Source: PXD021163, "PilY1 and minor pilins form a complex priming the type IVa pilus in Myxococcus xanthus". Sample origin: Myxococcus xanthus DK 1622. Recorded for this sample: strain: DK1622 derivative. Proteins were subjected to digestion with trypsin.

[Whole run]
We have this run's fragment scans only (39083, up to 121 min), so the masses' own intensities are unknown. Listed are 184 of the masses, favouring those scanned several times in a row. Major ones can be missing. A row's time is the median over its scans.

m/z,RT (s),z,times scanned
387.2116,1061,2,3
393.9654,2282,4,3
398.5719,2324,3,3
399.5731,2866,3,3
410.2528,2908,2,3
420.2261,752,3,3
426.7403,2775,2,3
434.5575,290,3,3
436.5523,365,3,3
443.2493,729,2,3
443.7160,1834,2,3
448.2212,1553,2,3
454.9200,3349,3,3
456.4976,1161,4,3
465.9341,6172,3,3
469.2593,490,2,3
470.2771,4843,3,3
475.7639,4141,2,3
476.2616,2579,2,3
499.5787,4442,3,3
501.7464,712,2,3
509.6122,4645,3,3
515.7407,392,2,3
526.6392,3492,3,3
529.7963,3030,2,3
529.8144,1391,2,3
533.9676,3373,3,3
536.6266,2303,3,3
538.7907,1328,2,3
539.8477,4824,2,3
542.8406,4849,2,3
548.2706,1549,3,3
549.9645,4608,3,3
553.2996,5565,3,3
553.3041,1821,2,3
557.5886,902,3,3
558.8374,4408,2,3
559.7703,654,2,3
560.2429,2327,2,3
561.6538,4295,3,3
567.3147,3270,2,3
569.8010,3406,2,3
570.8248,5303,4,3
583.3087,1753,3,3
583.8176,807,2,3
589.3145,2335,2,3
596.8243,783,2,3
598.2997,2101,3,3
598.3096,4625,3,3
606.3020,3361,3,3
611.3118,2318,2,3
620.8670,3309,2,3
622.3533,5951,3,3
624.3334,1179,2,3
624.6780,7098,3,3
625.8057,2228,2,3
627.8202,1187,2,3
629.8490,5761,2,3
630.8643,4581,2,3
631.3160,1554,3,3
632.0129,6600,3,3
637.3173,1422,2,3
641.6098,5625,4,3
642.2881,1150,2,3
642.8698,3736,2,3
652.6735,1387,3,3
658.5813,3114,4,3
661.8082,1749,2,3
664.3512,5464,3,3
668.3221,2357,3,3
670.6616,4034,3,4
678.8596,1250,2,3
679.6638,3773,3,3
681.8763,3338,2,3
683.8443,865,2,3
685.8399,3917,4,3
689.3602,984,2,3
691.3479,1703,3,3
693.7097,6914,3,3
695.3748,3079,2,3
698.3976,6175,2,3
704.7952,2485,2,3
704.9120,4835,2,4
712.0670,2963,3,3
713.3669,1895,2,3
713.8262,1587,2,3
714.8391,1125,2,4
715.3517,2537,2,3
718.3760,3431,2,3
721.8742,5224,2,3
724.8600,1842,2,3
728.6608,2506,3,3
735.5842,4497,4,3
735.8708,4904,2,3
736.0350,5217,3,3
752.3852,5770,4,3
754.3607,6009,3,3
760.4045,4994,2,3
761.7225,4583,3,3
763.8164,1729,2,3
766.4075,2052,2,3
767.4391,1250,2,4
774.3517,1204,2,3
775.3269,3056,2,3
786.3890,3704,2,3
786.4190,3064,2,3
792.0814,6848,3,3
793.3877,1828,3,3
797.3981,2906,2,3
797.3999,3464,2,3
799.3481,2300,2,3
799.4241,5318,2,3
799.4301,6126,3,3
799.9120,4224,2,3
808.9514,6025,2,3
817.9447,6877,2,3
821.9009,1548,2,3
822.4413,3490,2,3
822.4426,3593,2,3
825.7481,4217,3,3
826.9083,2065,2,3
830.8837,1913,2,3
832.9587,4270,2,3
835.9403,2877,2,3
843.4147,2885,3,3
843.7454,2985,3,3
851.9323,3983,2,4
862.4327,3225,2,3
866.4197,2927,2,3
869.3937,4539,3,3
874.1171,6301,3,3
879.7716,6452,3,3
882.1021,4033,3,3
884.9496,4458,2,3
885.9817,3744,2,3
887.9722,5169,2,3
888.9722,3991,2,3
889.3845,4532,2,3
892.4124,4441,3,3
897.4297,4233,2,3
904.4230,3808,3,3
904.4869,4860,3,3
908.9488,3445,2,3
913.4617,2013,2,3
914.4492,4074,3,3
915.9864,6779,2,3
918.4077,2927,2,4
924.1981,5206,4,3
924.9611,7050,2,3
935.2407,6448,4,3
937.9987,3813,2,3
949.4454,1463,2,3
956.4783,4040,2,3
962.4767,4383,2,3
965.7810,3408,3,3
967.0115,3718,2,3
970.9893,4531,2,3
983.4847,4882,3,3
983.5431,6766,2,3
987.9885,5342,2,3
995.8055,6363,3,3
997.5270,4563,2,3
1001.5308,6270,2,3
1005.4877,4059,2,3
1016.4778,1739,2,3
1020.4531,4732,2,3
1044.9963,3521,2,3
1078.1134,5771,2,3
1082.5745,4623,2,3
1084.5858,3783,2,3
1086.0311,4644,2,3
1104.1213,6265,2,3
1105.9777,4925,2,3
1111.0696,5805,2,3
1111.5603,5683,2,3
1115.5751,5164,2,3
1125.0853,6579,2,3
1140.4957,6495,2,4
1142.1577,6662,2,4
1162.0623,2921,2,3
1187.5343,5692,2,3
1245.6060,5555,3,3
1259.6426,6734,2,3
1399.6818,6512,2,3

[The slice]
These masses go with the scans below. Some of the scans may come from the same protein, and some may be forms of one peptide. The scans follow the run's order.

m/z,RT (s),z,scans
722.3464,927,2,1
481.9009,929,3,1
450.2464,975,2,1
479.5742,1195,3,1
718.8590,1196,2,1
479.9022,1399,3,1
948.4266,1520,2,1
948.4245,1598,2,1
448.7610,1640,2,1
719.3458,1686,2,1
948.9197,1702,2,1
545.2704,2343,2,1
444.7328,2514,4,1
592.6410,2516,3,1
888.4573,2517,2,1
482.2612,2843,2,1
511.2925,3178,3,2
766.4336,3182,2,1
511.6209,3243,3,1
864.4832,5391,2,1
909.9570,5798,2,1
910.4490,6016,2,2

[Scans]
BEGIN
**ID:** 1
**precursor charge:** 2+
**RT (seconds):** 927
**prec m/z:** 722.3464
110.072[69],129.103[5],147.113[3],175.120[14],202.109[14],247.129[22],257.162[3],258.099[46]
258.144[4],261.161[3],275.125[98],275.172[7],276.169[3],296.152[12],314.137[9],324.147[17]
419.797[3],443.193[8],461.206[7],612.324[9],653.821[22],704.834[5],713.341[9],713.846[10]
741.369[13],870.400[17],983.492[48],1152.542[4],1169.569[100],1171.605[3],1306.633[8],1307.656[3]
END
Annotated peaks:
imm. H: 110.072
y1: 175.120
a2: 247.129
b2: 275.125
y2: 276.169
internal HW-CO: 296.152
internal HW: 324.147
b3-H2O: 443.193
b3: 461.206
y5: 612.324
y10++: 653.821
p-H2O++: 713.341
p-H2O++ M+1: 713.846
y6: 741.369
y7: 870.400
y8: 983.492
y9-NH3: 1152.542
y9: 1169.569
y10: 1306.633
Putative IDs:
1. HHWLEEAQHTR (high, 99%)

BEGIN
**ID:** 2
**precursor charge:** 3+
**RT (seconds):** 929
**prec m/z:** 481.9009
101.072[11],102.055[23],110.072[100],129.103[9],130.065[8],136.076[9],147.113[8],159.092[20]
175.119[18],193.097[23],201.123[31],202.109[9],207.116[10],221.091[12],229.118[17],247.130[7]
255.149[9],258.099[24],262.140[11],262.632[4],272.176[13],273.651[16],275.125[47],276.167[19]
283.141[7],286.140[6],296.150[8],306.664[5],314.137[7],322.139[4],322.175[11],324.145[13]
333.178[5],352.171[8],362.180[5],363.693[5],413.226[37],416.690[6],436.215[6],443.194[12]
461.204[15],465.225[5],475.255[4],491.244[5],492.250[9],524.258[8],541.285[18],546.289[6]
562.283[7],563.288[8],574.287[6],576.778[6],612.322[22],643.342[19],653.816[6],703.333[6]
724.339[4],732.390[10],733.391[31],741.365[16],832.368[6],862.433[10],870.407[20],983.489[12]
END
Same neutral mass as scan 1, at another charge and at about the same time. The peaks in common include scan 1's b3, y1, y2, y5, y6, y7, y8 and y10++.
Annotated peaks:
imm. Q: 101.072
imm. E: 102.055
imm. H: 110.072
imm. W: 159.092
y1: 175.119
y3++: 207.116
a2: 247.130
y4-H2O++: 262.140
y4-NH3++: 262.632
b2: 275.125
y2: 276.167
internal HW-CO: 296.150
y5++: 306.664
internal HW: 324.145
b5++: 352.171
y6-H2O++: 362.180
y3: 413.226
b6++: 416.690
y10+++: 436.215
b3-H2O: 443.194
b3: 461.204
y8++: 492.250
y4-NH3: 524.258
y4: 541.285
b4: 574.287
y9-NH3++: 576.778
y5: 612.322
y10++: 653.816
b5: 703.333
y6-NH3: 724.339
y6: 741.365
b6: 832.368
y7: 870.407
y8: 983.489
Putative IDs:
1. HHWLEEAQHTR (high, 99%)

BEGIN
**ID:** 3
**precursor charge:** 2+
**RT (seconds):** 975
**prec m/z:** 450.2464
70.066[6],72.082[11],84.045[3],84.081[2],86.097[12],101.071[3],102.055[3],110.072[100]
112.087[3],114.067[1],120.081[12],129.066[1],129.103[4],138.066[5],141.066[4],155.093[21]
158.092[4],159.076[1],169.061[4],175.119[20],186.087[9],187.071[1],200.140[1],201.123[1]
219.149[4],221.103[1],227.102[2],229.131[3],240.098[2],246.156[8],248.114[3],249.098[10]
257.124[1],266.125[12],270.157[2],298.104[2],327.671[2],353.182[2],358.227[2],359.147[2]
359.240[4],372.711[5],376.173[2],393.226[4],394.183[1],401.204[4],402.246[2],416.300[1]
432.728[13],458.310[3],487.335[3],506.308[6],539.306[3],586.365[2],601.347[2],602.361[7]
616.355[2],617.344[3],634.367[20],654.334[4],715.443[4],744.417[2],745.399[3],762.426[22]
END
Annotated peaks:
imm. Q-NH3: 84.045
imm. L/I: 86.097
imm. Q: 101.071
imm. H: 110.072
imm. R-NH3: 112.087
imm. F: 120.081
y1-NH3: 158.092
y1: 175.119
y2-NH3: 229.131
y2: 246.156
b2-H2O: 248.114
b2-NH3: 249.098
internal QQ: 257.124
b2: 266.125
b5++: 327.671
b3-H2O: 376.173
y3: 393.226
b3: 394.183
y4: 506.308
y5-NH3: 617.344
y5: 634.367
b5: 654.334
y6-NH3: 745.399
y6: 762.426
Putative IDs:
1. HQQLFAR (high, 99%)

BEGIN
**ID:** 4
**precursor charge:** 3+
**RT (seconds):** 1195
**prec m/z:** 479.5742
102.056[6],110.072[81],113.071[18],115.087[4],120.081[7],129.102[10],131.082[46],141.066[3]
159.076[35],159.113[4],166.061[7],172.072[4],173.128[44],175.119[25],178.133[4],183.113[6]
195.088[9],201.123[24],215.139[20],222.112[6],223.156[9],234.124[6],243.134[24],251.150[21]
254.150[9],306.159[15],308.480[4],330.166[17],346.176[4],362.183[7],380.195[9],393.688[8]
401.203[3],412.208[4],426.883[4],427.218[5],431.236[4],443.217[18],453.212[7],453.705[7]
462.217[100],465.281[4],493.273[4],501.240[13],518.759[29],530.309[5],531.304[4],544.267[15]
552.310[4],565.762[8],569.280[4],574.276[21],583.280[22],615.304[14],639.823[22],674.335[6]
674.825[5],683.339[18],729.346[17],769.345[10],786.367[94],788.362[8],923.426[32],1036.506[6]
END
Annotated peaks:
imm. E: 102.056
imm. H: 110.072
a2: 131.082
b2-H2O: 141.066
b2: 159.076
internal GN: 172.072
internal SL-CO: 173.128
y1: 175.119
internal SL-H2O: 183.113
internal HG: 195.088
internal SL: 201.123
internal LE-CO: 215.139
y3++: 222.112
internal LH-CO: 223.156
internal LE: 243.134
internal LH: 251.150
b3-H2O: 254.150
y2: 306.159
internal SLE: 330.166
internal ELH-H2O: 362.183
internal ELH: 380.195
y7++: 393.688
b4: 401.203
y11+++: 426.883
y11+++ M+1: 427.218
y3: 443.217
y8-H2O++: 453.212
y8-NH3++: 453.705
y8++: 462.217
internal LELH: 493.273
y9++: 518.759
y4: 544.267
y10-H2O++: 574.276
y10++: 583.280
y5: 615.304
y11++: 639.823
y12-H2O++: 674.335
y12-NH3++: 674.825
y12++: 683.339
y6: 729.346
y7-NH3: 769.345
y7: 786.367
y8: 923.426
y9: 1036.506
Putative IDs:
1. ASLELHGNATHMR (high, 99%)

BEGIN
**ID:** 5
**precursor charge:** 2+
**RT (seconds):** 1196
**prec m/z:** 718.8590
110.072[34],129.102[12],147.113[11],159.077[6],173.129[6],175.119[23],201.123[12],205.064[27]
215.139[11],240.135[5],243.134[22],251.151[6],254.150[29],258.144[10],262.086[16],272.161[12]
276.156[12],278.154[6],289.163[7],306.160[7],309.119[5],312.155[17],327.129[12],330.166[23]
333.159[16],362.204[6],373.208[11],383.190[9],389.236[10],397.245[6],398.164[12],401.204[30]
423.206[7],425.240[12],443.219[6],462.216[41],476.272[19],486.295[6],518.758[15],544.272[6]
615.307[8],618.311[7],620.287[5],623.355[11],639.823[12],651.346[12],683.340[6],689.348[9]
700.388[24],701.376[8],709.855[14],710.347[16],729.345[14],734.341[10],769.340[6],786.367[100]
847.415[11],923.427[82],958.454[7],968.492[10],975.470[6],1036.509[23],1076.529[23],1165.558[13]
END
The same neutral mass as scan 4, in a different charge state and at about the same time. Recurring here: that scan's y6, y7, y8, y8++, y9, y9++, y11++ and y12++.
Annotated peaks:
imm. H: 110.072
b2: 159.077
internal SL-CO: 173.129
y1: 175.119
internal SL: 201.123
internal LE-CO: 215.139
internal LE: 243.134
internal LH: 251.151
b3-H2O: 254.150
b3: 272.161
y2: 306.160
internal SLE-H2O: 312.155
internal SLE: 330.166
a4: 373.208
b4-H2O: 383.190
b4: 401.204
y3: 443.219
y8++: 462.216
y9++: 518.758
y4: 544.272
y5: 615.307
a6: 623.355
y11++: 639.823
b6: 651.346
y12++: 683.340
p-H2O++: 709.855
p-NH3++: 710.347
y6: 729.345
y7-NH3: 769.340
y7: 786.367
y8: 923.427
y9: 1036.509
y10: 1165.558
Putative IDs:
1. ASLELHGNATHMR (high, 99%)
Probably mixed in: M[Oxidation]GGVTQLNEESGAK (2+), giving y1 147.113, b2 205.064, b3 262.086, y4 362.204, y6 620.287, y8 847.415, y9 975.470, y10 1076.529

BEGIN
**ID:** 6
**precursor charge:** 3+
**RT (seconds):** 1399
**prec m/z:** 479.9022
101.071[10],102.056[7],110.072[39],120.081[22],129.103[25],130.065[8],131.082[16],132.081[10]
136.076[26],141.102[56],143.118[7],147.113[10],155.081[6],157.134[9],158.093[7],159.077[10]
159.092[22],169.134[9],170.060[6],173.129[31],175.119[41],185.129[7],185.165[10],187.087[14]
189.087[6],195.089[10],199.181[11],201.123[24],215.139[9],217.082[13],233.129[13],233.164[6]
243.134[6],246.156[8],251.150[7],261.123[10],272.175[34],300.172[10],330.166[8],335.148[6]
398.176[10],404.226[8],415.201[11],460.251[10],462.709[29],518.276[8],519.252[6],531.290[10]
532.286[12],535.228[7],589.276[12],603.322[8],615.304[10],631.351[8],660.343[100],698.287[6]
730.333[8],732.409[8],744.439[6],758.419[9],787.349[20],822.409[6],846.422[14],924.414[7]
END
Compared with scan 5, this peptide measures about 0.98 Da heavier. Shared peaks include that scan's b2, y1 and y5. Moved by the same mass, divided by the ion's charge: that scan's y6 to 730.333, y7 to 787.349, y8 to 924.414, y8++ to 462.709, y9++ to 519.252.
Annotated peaks:
imm. E: 102.056
imm. H: 110.072
a2: 131.082
y1-NH3: 158.093
b2: 159.077
y1: 175.119
internal SLE: 330.166
y8++: 462.709
y9++: 519.252
y5: 615.304
y6: 730.333
y7: 787.349
y8: 924.414
Putative IDs:
1. ASLELHGN[Deamidated]ATHMR (high, 98%)

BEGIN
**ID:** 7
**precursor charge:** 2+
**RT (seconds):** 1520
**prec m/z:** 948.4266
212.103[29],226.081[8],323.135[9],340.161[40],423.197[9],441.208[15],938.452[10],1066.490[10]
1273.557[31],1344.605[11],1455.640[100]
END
Annotated peaks:
b2: 212.103
b3-NH3: 323.135
b3: 340.161
b4-H2O: 423.197
b4: 441.208
y9: 1066.490
y12: 1455.640
Putative IDs:
1. PNQTPEYQSC[Carbamidomethyl]IQSSEK (fairly high, 90%)

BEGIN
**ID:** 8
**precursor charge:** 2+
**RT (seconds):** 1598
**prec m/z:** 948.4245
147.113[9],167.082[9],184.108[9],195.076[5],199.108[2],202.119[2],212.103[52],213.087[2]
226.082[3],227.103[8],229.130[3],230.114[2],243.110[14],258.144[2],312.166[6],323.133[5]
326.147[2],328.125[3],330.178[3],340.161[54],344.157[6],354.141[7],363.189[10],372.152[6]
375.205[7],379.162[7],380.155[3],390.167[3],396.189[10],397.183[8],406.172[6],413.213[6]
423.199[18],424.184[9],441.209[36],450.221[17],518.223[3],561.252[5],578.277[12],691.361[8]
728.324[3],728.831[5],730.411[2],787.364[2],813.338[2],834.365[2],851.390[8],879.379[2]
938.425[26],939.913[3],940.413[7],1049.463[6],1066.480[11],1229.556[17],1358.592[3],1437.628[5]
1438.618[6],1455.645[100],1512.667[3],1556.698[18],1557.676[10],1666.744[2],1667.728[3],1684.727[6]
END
Same precursor as scan 7. Shared peaks include that scan's b2, b3, b4, y9 and y12.
Annotated peaks:
y1: 147.113
a2: 184.108
b2-NH3: 195.076
internal TP: 199.108
internal QT-CO: 202.119
b2: 212.103
internal PE: 227.103
internal QT: 230.114
internal NQ: 243.110
y2-H2O: 258.144
a3: 312.166
b3-NH3: 323.133
internal NQT-H2O: 326.147
b3: 340.161
internal NQT: 344.157
y3: 363.189
internal PEY-H2O: 372.152
internal YQS: 379.162
internal PEY: 390.167
a4: 413.213
b4-H2O: 423.199
b4-NH3: 424.184
b4: 441.209
y4: 450.221
internal PEYQ: 518.223
y5-NH3: 561.252
y5: 578.277
y6: 691.361
y12++: 728.324
y12++ M+1: 728.831
b7-NH3: 813.338
y7-NH3: 834.365
y7: 851.390
y8: 938.425
p-NH3++: 939.913
b8-H2O: 940.413
y9-NH3: 1049.463
y9: 1066.480
y10: 1229.556
y11: 1358.592
y12-H2O: 1437.628
y12-NH3: 1438.618
y12: 1455.645
y13: 1556.698
y14-H2O: 1666.744
y14-NH3: 1667.728
Putative IDs:
1. PNQTPEYQSC[Carbamidomethyl]IQSSEK (high, 99%)

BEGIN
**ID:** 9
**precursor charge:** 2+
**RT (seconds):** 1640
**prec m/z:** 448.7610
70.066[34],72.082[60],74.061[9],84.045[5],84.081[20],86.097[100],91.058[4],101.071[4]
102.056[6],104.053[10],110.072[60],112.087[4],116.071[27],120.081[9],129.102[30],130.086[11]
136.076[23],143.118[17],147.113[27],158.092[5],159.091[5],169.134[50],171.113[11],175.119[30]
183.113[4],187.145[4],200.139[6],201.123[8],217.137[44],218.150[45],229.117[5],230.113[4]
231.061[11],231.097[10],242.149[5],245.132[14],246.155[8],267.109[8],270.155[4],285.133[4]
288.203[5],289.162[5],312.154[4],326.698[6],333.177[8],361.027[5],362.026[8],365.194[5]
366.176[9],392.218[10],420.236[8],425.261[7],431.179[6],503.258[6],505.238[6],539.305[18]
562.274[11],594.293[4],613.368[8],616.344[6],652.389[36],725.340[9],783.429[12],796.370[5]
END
Annotated peaks:
imm. L/I: 86.097
imm. M: 104.053
imm. H: 110.072
imm. R-NH3: 112.087
y1-NH3: 158.092
y1: 175.119
a2: 217.137
b2: 245.132
y4++: 270.155
y2: 288.203
y5++: 326.698
internal LNH: 365.194
y6++: 392.218
y3: 425.261
y4: 539.305
y5: 652.389
y6: 783.429
Putative IDs:
1. LMLNHIR (high, 99%)

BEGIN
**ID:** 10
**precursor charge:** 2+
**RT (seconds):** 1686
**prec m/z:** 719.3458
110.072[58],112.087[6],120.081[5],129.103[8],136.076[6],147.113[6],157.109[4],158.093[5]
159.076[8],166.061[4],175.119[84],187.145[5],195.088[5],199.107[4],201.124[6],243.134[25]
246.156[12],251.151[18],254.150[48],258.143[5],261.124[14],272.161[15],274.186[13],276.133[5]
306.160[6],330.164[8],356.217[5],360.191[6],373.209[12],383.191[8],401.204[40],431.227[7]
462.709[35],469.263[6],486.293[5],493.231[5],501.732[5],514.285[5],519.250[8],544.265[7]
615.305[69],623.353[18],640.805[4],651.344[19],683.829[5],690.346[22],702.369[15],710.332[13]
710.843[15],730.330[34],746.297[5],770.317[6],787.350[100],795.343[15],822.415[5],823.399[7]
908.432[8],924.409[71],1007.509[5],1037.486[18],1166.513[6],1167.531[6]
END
Same neutral mass as scan 6, in a different charge state, but 5 min later. Recurring here: that scan's b2, y1, y5, y6, y7, y8, y8++ and y9++.
Annotated peaks:
imm. H: 110.072
imm. R-NH3: 112.087
y1-H2O: 157.109
y1-NH3: 158.093
b2: 159.076
y1: 175.119
internal HG: 195.088
internal SL: 201.124
internal LE: 243.134
internal LH: 251.151
b3-H2O: 254.150
b3: 272.161
y2: 306.160
internal SLE: 330.164
internal LEL: 356.217
a4: 373.209
b4-H2O: 383.191
b4: 401.204
y8++: 462.709
a5: 486.293
b5: 514.285
y9++: 519.250
y4: 544.265
y5: 615.305
a6: 623.353
b6: 651.344
y12++: 683.829
y6: 730.330
y7-NH3: 770.317
y7: 787.350
b8: 823.399
y8: 924.409
y9: 1037.486
Putative IDs:
1. ASLELHGN[Deamidated]ATHMR (high, 99%)

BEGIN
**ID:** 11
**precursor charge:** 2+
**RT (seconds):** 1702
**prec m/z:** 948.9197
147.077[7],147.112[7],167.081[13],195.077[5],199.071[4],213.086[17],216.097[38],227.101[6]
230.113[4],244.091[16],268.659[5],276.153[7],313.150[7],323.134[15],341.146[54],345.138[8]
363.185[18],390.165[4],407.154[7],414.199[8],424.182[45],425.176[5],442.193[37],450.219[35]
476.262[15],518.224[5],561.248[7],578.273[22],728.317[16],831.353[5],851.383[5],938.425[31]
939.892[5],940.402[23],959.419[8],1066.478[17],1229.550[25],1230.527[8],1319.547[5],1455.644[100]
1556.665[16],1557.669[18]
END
Compared with scan 7, this peptide measures about 0.99 Da heavier. Shared peaks include scan 7's y9 and y12. Shifted by that mass: that scan's b2 to 213.086, b3 to 341.146, b4 to 442.193.
Annotated peaks:
y1: 147.112
b2-H2O: 195.077
b2: 213.086
internal QS: 216.097
internal PE: 227.101
internal QT: 230.113
internal N[Deamidated]Q: 244.091
y2: 276.153
a3: 313.150
b3-H2O: 323.134
b3: 341.146
internal N[Deamidated]QT: 345.138
y3: 363.185
internal PEY: 390.165
a4: 414.199
b4-H2O: 424.182
b4: 442.193
y4: 450.219
internal PEYQ: 518.224
y5-NH3: 561.248
y5: 578.273
y12++: 728.317
b7: 831.353
y7: 851.383
y8: 938.425
p-NH3++: 940.402
b8: 959.419
y9: 1066.478
y10: 1229.550
b11: 1319.547
y12: 1455.644
y13: 1556.665
y13 M+1: 1557.669
Putative IDs:
1. PN[Deamidated]QTPEYQSC[Carbamidomethyl]IQSSEK (high, 98%)

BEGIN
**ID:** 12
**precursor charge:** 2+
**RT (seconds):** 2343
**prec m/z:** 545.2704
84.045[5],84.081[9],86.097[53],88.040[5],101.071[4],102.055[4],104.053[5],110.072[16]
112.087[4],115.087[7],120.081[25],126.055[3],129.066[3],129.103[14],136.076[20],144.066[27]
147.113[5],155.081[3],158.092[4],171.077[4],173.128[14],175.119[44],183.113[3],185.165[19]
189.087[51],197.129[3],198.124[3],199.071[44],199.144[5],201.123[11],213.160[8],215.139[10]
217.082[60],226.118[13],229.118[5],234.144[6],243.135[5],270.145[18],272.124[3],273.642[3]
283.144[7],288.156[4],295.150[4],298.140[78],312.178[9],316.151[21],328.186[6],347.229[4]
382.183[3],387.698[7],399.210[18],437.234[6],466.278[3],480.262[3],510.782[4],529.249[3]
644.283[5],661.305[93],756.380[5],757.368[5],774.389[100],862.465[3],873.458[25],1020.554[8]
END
Annotated peaks:
imm. L/I: 86.097
a1: 88.040
imm. H: 110.072
imm. R-NH3: 112.087
imm. F: 120.081
y1-NH3: 158.092
internal TV-CO: 173.128
y1: 175.119
internal TV-H2O: 183.113
internal VL-CO: 185.165
a2: 189.087
b2-H2O: 199.071
internal TV: 201.123
internal VL: 213.160
b2: 217.082
internal LD: 229.118
y4++: 273.642
a3: 288.156
y2-NH3: 295.150
b3-H2O: 298.140
y2: 312.178
b3: 316.151
internal VLD: 328.186
y3-NH3: 382.183
y6++: 387.698
y3: 399.210
y7++: 437.234
y4-NH3: 529.249
y5-NH3: 644.283
y5: 661.305
y6-H2O: 756.380
y6-NH3: 757.368
y6: 774.389
y7: 873.458
Putative IDs:
1. DTVLDFSHR (high, 99%)

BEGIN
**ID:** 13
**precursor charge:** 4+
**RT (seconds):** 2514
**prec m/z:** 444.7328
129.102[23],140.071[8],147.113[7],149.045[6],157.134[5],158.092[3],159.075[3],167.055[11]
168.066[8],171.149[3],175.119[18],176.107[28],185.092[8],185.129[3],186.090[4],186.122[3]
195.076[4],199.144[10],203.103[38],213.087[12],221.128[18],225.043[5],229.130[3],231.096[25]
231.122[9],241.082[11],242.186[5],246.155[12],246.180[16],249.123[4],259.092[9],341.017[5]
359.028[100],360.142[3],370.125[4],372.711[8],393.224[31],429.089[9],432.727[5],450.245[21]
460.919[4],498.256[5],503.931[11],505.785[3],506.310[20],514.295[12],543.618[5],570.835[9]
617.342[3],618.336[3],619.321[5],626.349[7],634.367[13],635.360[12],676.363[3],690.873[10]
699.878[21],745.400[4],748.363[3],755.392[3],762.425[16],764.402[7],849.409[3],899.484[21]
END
Compared with scan 3, this peptide measures about 876.42 Da heavier. Recurring here: that scan's y1, y2, y3, y4, y5 and y6.
Annotated peaks:
y1-NH3: 158.092
y1: 175.119
a2: 221.128
y2-NH3: 229.130
y2: 246.155
b2: 249.123
internal TEE: 360.142
y3: 393.224
y7++: 450.245
y8-NH3++: 505.785
y4: 506.310
y8++: 514.295
y13+++: 543.618
y9++: 570.835
y5-NH3: 617.342
y10-H2O++: 626.349
y5: 634.367
y10++: 635.360
y11-H2O++: 690.873
y11++: 699.878
y6-NH3: 745.400
y12-H2O++: 755.392
y6: 762.425
y12++: 764.402
y7: 899.484
Putative IDs:
1. FTEEELKHQQLFAR (high, 99%)

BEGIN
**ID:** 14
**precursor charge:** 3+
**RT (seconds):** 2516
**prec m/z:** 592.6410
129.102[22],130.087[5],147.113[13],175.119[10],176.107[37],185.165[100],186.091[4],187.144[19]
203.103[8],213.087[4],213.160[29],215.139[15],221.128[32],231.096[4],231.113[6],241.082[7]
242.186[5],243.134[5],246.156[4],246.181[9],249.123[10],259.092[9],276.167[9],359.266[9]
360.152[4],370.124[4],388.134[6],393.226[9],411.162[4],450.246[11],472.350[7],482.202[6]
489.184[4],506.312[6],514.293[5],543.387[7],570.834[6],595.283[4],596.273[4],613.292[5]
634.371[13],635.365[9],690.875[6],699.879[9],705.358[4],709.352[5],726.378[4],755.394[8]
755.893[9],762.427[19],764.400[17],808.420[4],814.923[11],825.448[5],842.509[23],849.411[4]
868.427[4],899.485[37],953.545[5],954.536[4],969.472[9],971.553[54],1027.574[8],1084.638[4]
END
The same neutral mass as scan 13, in a different charge state and at about the same time. The peaks in common include that scan's y6, y7, y7++, y8++, y9++, y10++, y11++ and y12++.
Annotated peaks:
y1: 175.119
a2: 221.128
b2-H2O: 231.113
y2: 246.156
b2: 249.123
b3-H2O: 360.152
internal EEE-H2O: 370.124
internal EEE: 388.134
y3: 393.226
y7++: 450.246
internal TEEE: 489.184
y4: 506.312
y8++: 514.293
y9++: 570.834
y5: 634.371
y10++: 635.365
y11-H2O++: 690.875
y11++: 699.879
y12-H2O++: 755.394
y12-NH3++: 755.893
y6: 762.427
y12++: 764.400
y13++: 814.923
y7: 899.485
y8: 1027.574
Putative IDs:
1. FTEEELKHQQLFAR (high, 99%)

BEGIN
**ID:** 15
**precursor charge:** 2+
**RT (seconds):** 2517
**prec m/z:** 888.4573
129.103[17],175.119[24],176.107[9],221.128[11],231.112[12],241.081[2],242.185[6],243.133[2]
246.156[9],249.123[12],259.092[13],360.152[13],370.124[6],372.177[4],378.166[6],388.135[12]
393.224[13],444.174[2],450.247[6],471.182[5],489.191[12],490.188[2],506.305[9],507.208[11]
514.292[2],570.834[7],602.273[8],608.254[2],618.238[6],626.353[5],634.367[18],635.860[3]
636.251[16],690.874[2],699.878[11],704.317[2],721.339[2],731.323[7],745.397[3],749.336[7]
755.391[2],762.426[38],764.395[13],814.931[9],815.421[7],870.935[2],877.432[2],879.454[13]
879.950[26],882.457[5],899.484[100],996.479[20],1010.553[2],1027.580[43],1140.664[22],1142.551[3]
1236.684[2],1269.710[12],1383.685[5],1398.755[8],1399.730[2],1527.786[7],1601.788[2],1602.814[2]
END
Same neutral mass as scan 14, at another charge and at about the same time. The peaks in common include scan 14's y7, y7++, y8, y8++, y9++, y11++, y12++ and y13++.
Annotated peaks:
y1: 175.119
a2: 221.128
b2-H2O: 231.112
internal EE-H2O: 241.081
internal LK: 242.185
internal EL: 243.133
y2: 246.156
b2: 249.123
internal EE: 259.092
b3-H2O: 360.152
internal EEE-H2O: 370.124
internal EEL: 372.177
b3: 378.166
internal EEE: 388.135
y3: 393.224
y7++: 450.247
b4-H2O: 489.191
y4: 506.305
b4: 507.208
y8++: 514.292
y9++: 570.834
a5: 608.254
b5-H2O: 618.238
y10-H2O++: 626.353
y5: 634.367
b5: 636.251
y11-H2O++: 690.874
y11++: 699.878
a6: 721.339
b6-H2O: 731.323
y6-NH3: 745.397
b6: 749.336
y12-H2O++: 755.391
y6: 762.426
y12++: 764.395
y13++: 814.931
b7: 877.432
p-H2O++: 879.454
p-NH3++: 879.950
y7-NH3: 882.457
y7: 899.484
b8-H2O: 996.479
y8-NH3: 1010.553
y8: 1027.580
y9: 1140.664
b9: 1142.551
y10: 1269.710
b11: 1383.685
y11: 1398.755
y12: 1527.786
b13: 1601.788
Putative IDs:
1. FTEEELKHQQLFAR (high, 99%)

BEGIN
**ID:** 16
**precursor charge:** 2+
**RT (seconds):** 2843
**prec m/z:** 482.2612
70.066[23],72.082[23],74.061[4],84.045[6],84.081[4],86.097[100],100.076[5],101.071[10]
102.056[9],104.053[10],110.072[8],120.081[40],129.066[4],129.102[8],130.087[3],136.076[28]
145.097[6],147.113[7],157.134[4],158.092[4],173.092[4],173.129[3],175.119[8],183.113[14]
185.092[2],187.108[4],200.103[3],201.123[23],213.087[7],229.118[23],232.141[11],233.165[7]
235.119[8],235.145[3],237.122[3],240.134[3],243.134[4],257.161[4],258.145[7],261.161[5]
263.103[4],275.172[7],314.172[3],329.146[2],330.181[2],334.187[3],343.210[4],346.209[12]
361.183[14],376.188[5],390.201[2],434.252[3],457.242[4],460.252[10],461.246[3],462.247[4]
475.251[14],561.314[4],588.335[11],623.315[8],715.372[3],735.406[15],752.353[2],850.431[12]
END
Annotated peaks:
imm. E-H2O: 84.045
imm. K-NH3: 84.081
imm. L/I: 86.097
imm. Q: 101.071
imm. E: 102.056
imm. F: 120.081
y1-H2O: 129.102
y1-NH3: 130.087
y1: 147.113
internal AQ: 200.103
a2: 201.123
b2: 229.118
internal FL-CO: 233.165
internal LE: 243.134
y2-H2O: 257.161
y2-NH3: 258.145
internal FL: 261.161
internal DF: 263.103
y2: 275.172
internal LEA: 314.172
internal EAQ: 329.146
y3: 346.209
b3: 376.188
internal FLE: 390.201
y4-H2O: 457.242
y4: 475.251
y5: 588.335
y6: 735.406
y7: 850.431
Putative IDs:
1. LDFLEAQK (high, 99%)

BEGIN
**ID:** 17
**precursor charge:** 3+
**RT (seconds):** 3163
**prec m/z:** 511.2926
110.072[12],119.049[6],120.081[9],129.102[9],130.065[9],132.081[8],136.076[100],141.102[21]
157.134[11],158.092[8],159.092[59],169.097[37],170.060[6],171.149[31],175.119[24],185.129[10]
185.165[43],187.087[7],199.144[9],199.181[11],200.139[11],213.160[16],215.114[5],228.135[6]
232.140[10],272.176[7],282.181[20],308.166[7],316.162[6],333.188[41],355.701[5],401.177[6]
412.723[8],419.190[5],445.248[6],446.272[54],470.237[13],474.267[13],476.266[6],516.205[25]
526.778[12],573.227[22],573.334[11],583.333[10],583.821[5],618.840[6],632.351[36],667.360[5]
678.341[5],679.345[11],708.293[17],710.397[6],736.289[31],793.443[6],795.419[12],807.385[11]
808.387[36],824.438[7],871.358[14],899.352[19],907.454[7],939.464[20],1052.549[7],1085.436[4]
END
Annotated peaks:
imm. H: 110.072
y1-NH3: 158.092
a2: 171.149
y1: 175.119
b2: 199.144
y6++: 355.701
y7++: 412.723
y12+++: 445.248
y8++: 470.237
y4: 474.267
y9++: 526.778
y5: 573.334
y11++: 618.840
y12++: 667.360
y6: 710.397
y7: 824.438
y8: 939.464
y9: 1052.549
Putative IDs:
1. VVPALLDNHVEVAR (high, 99%)
Probably mixed in: RDEDGYYWITGR (3+), giving y2 232.140, y3 333.188, b3 401.177, y4 446.272, b4 516.205, b5 573.227, y5 632.351, b6 736.289, y6 795.419, b7 899.352, b8 1085.436

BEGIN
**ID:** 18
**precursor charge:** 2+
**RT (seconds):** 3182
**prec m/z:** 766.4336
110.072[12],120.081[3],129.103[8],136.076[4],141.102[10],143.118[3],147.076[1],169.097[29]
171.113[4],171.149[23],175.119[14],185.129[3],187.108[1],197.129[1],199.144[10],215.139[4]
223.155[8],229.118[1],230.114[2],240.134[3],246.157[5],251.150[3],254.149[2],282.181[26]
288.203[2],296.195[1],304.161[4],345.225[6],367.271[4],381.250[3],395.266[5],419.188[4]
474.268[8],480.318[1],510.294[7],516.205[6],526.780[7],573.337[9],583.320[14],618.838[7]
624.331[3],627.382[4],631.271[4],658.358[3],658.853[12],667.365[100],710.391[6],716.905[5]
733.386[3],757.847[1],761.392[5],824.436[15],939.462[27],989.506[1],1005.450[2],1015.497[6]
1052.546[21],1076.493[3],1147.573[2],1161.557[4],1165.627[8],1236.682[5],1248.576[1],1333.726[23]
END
Same neutral mass as scan 17, at another charge and at about the same time. Recurring here: that scan's y5, y6, y7, y8, y9, y9++, y11++ and y12++.
Annotated peaks:
imm. H: 110.072
internal PA-CO: 141.102
internal VA-CO: 143.118
internal PA: 169.097
internal VA: 171.113
a2: 171.149
y1: 175.119
internal AL: 185.129
internal VP: 197.129
b2: 199.144
internal LD: 229.118
y2: 246.157
internal PAL: 282.181
b3: 296.195
y3: 345.225
internal VPAL: 381.250
internal PALL: 395.266
y4: 474.268
b5: 480.318
internal PALLD: 510.294
y9++: 526.780
y5: 573.337
y10++: 583.320
y11++: 618.838
internal PALLDN: 624.331
y12-H2O++: 658.358
y12-NH3++: 658.853
y12++: 667.365
y6: 710.391
y13++: 716.905
y7: 824.436
y8: 939.462
y9: 1052.546
y10: 1165.627
y11: 1236.682
y12: 1333.726
Putative IDs:
1. VVPALLDNHVEVAR (high, 99%)

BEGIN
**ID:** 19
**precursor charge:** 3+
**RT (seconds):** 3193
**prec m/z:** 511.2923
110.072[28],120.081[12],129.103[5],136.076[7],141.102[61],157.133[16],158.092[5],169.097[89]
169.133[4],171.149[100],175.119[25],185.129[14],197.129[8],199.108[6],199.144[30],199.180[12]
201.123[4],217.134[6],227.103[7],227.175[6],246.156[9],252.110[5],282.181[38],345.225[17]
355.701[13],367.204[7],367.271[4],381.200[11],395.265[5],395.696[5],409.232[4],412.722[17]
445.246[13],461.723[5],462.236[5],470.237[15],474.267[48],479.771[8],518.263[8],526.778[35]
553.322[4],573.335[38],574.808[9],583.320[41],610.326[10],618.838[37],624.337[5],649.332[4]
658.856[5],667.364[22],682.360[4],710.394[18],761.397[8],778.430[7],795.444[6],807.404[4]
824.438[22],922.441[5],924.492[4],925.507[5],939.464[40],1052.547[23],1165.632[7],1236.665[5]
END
Same precursor as scan 17. Shared peaks include scan 17's y7++, y8, y8++, y9, y9++, y11++, y12++ and y12+++.
Annotated peaks:
imm. H: 110.072
internal PA-CO: 141.102
internal AL-CO: 157.133
y1-NH3: 158.092
internal PA: 169.097
internal VP-CO: 169.133
a2: 171.149
y1: 175.119
internal AL: 185.129
internal VP: 197.129
b2: 199.144
internal LL-CO: 199.180
internal LL: 227.175
y2: 246.156
internal NH: 252.110
internal PAL: 282.181
y3: 345.225
y6++: 355.701
internal PALL: 395.265
y7++: 412.722
y12+++: 445.246
y8-NH3++: 461.723
y8++: 470.237
y4: 474.267
y9-NH3++: 518.263
y9++: 526.778
y5: 573.335
y10-NH3++: 574.808
y10++: 583.320
y11-NH3++: 610.326
y11++: 618.838
internal PALLDN: 624.337
y12-NH3++: 658.856
y12++: 667.364
y6: 710.394
y7-NH3: 807.404
y7: 824.438
y8-NH3: 922.441
y8: 939.464
y9: 1052.547
y10: 1165.632
y11: 1236.665
Putative IDs:
1. VVPALLDNHVEVAR (high, 99%)

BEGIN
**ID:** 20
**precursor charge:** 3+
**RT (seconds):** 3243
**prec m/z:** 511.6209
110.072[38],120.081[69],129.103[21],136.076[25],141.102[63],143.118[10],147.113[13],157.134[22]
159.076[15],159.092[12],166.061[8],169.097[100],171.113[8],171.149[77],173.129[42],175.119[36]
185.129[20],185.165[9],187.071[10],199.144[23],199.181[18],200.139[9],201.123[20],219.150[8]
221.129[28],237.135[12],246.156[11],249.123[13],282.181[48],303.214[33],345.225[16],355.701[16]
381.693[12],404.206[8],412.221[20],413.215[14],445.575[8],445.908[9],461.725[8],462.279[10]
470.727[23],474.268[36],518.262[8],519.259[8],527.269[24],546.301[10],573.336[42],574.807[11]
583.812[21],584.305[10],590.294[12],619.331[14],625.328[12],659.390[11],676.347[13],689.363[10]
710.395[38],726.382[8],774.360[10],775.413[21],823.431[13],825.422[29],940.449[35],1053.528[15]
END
Compared with scan 17, the neutral mass is about 0.98 Da heavier. Recurring here: that scan's b2, y1, y4, y5, y6 and y6++. Shifted by that mass, divided by the ion's charge: that scan's y7 to 825.422, y7++ to 413.215, y8 to 940.449, y8++ to 470.727, y9 to 1053.528.
Annotated peaks:
imm. H: 110.072
a2: 171.149
y1: 175.119
b2: 199.144
y2: 246.156
internal PAL: 282.181
y3: 345.225
y6++: 355.701
y7-H2O++: 404.206
y7++: 413.215
y12+++: 445.575
y12+++ M+1: 445.908
y8-H2O++: 461.725
y8++: 470.727
y4: 474.268
y9-H2O++: 518.262
y9++: 527.269
y5: 573.336
y10-H2O++: 574.807
y10++: 583.812
y11++: 619.331
y6: 710.395
y7: 825.422
y8: 940.449
y9: 1053.528
Putative IDs:
1. VVPALLDN[Deamidated]HVEVAR (high, 99%)

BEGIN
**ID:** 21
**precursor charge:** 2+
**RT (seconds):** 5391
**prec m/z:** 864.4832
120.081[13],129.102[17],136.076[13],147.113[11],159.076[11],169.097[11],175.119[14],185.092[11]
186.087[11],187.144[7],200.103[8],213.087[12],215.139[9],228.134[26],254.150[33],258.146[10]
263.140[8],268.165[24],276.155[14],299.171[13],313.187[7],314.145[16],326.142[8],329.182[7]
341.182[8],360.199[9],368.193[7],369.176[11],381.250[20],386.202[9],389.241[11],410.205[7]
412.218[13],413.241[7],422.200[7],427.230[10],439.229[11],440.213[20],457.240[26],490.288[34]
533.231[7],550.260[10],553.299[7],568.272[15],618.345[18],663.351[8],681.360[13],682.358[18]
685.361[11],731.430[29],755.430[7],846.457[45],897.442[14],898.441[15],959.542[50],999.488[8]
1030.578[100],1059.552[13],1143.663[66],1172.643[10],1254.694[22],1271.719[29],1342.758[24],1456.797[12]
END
Annotated peaks:
y1-H2O: 129.102
y1: 147.113
b2: 159.076
internal NA: 186.087
internal TL-CO: 187.144
internal AQ: 200.103
internal TL: 215.139
internal LN: 228.134
b3-H2O: 254.150
y2-H2O: 258.146
y2: 276.155
internal LNA: 299.171
internal AQL: 313.187
internal NAQ: 314.145
internal TLN: 329.182
b4-H2O: 368.193
b4-NH3: 369.176
b4: 386.202
y3: 389.241
internal LALD: 413.241
internal LNAQ: 427.230
b5-H2O: 439.229
b5-NH3: 440.213
b5: 457.240
y4: 490.288
b6-NH3: 568.272
y5: 618.345
b7-NH3: 681.360
y6: 731.430
y7: 846.457
y8: 959.542
y9: 1030.578
y10: 1143.663
y11-NH3: 1254.694
y11: 1271.719
y12: 1342.758
y13: 1456.797
Putative IDs:
1. GTLNAQLALDLQTLEK (high, 99%)

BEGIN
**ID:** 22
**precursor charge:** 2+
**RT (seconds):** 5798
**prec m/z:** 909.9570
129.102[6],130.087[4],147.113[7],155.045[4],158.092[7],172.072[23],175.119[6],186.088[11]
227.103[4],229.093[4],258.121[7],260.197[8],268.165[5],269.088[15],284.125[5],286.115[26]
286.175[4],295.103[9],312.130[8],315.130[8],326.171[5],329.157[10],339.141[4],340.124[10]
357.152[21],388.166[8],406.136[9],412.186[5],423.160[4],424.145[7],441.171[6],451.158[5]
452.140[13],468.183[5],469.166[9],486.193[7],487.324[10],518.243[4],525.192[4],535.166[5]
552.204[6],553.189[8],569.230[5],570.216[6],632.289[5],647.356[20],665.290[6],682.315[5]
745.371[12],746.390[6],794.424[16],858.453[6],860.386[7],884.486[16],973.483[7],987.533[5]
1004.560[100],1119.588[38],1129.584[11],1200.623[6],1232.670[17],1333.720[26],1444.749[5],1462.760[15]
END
Annotated peaks:
y1-H2O: 129.102
y1-NH3: 130.087
y1: 147.113
b2-NH3: 155.045
internal NA-CO: 158.092
b2: 172.072
internal NA: 186.088
internal NN: 229.093
a3: 258.121
y2: 260.197
b3-NH3: 269.088
b3: 286.115
internal NAE: 315.130
internal LDP: 326.171
a4: 329.157
b4-H2O: 339.141
b4-NH3: 340.124
b4: 357.152
internal C[Carbamidomethyl]NL: 388.166
b5-H2O: 468.183
b5-NH3: 469.166
b5: 486.193
y4: 487.324
internal PLFC[Carbamidomethyl]: 518.243
b6-H2O: 569.230
b6-NH3: 570.216
internal PLFC[Carbamidomethyl]N: 632.289
y5: 647.356
b7-H2O: 682.315
internal PLFC[Carbamidomethyl]NL: 745.371
y6: 794.424
y8-NH3: 987.533
y8: 1004.560
y9: 1119.588
y10: 1232.670
y11: 1333.720
y12-H2O: 1444.749
y12: 1462.760
Putative IDs:
1. GNNAETLDPLFC[Carbamidomethyl]NLLK (high, 99%)

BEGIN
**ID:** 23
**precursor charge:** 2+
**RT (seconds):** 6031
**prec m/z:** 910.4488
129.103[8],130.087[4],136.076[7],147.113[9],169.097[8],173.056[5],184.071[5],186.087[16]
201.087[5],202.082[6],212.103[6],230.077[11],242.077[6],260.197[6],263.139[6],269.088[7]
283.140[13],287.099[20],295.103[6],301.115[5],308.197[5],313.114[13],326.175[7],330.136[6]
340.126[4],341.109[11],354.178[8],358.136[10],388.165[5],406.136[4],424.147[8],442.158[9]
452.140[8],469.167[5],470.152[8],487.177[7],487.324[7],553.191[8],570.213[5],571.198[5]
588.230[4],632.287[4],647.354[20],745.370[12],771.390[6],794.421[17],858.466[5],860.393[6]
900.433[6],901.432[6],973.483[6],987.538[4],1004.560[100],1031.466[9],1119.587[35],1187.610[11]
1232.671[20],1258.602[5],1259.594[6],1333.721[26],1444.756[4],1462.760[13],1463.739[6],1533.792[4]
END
Against scan 22, the neutral mass is about 0.98 Da heavier. Shared peaks include that scan's y4, y5, y6, y8, y9, y10, y11 and y12. Moved by the same mass: scan 22's b2 to 173.056, b3 to 287.099, b4 to 358.136, b5 to 487.177.
Annotated peaks:
y1-H2O: 129.103
y1-NH3: 130.087
y1: 147.113
b2: 173.056
internal NA: 186.087
internal AE: 201.087
internal N[Deamidated]N-CO: 202.082
internal N[Deamidated]N: 230.077
y2: 260.197
b3-H2O: 269.088
b3: 287.099
internal N[Deamidated]NA: 301.115
b4-H2O: 340.126
b4-NH3: 341.109
b4: 358.136
internal C[Carbamidomethyl]NL: 388.165
b5-H2O: 469.167
b5-NH3: 470.152
b5: 487.177
y4: 487.324
b6-H2O: 570.213
b6-NH3: 571.198
b6: 588.230
internal PLFC[Carbamidomethyl]N: 632.287
y5: 647.354
internal PLFC[Carbamidomethyl]NL: 745.370
y6: 794.421
y8-NH3: 987.538
y8: 1004.560
y9: 1119.587
y10: 1232.671
y11: 1333.721
y12-H2O: 1444.756
y12: 1462.760
y13: 1533.792
Putative IDs:
1. GN[Deamidated]NAETLDPLFC[Carbamidomethyl]NLLK (fairly high, 95%)

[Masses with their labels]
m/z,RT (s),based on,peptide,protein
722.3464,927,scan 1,HHWLEEAQHTR,Ferritin (Q1D1B0)
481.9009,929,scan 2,HHWLEEAQHTR,Ferritin (Q1D1B0)
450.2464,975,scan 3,HQQLFAR,Ferritin (Q1D1B0)
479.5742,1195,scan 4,ASLELHGNATHMR,Ferritin (Q1D1B0)
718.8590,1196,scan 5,ASLELHGNATHMR,Ferritin (Q1D1B0)
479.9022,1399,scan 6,ASLELHGN[Deamidated]ATHMR,Ferritin (Q1D1B0)
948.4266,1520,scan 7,PNQTPEYQSC[Carbamidomethyl]IQSSEK,Ferritin (Q1D1B0)
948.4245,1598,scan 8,PNQTPEYQSC[Carbamidomethyl]IQSSEK,Ferritin (Q1D1B0)
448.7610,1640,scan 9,LMLNHIR,Ferritin (Q1D1B0)
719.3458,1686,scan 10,ASLELHGN[Deamidated]ATHMR,Ferritin (Q1D1B0)
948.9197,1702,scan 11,PN[Deamidated]QTPEYQSC[Carbamidomethyl]IQSSEK,Ferritin (Q1D1B0)
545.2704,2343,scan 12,DTVLDFSHR,Ferritin (Q1D1B0)
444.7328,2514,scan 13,FTEEELKHQQLFAR,Ferritin (Q1D1B0)
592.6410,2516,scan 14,FTEEELKHQQLFAR,Ferritin (Q1D1B0)
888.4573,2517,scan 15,FTEEELKHQQLFAR,Ferritin (Q1D1B0)
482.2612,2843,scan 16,LDFLEAQK,Ferritin (Q1D1B0)
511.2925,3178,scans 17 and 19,VVPALLDNHVEVAR,Ferritin (Q1D1B0)
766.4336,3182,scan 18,VVPALLDNHVEVAR,Ferritin (Q1D1B0)
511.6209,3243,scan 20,VVPALLDN[Deamidated]HVEVAR,Ferritin (Q1D1B0)
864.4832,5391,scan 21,GTLNAQLALDLQTLEK,Ferritin (Q1D1B0)
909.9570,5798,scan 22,GNNAETLDPLFC[Carbamidomethyl]NLLK,Ferritin (Q1D1B0)
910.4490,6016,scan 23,GN[Deamidated]NAETLDPLFC[Carbamidomethyl]NLLK,Ferritin (Q1D1B0)

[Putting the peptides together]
- Scans 1, 2, 3, 4, 5, 6, 7, 8, 9, 10, 11, 12, 13, 14, 15, 16, 17, 18, 19, 20, 21, 22 and 23: 11 peptides of Ferritin (MXAN_5416, Q1D1B0). These scans cover residues 2-17, 29-37, 58-64, 87-99, 104-117, 128-141, 172-206 and 231-246 of its 307 residues.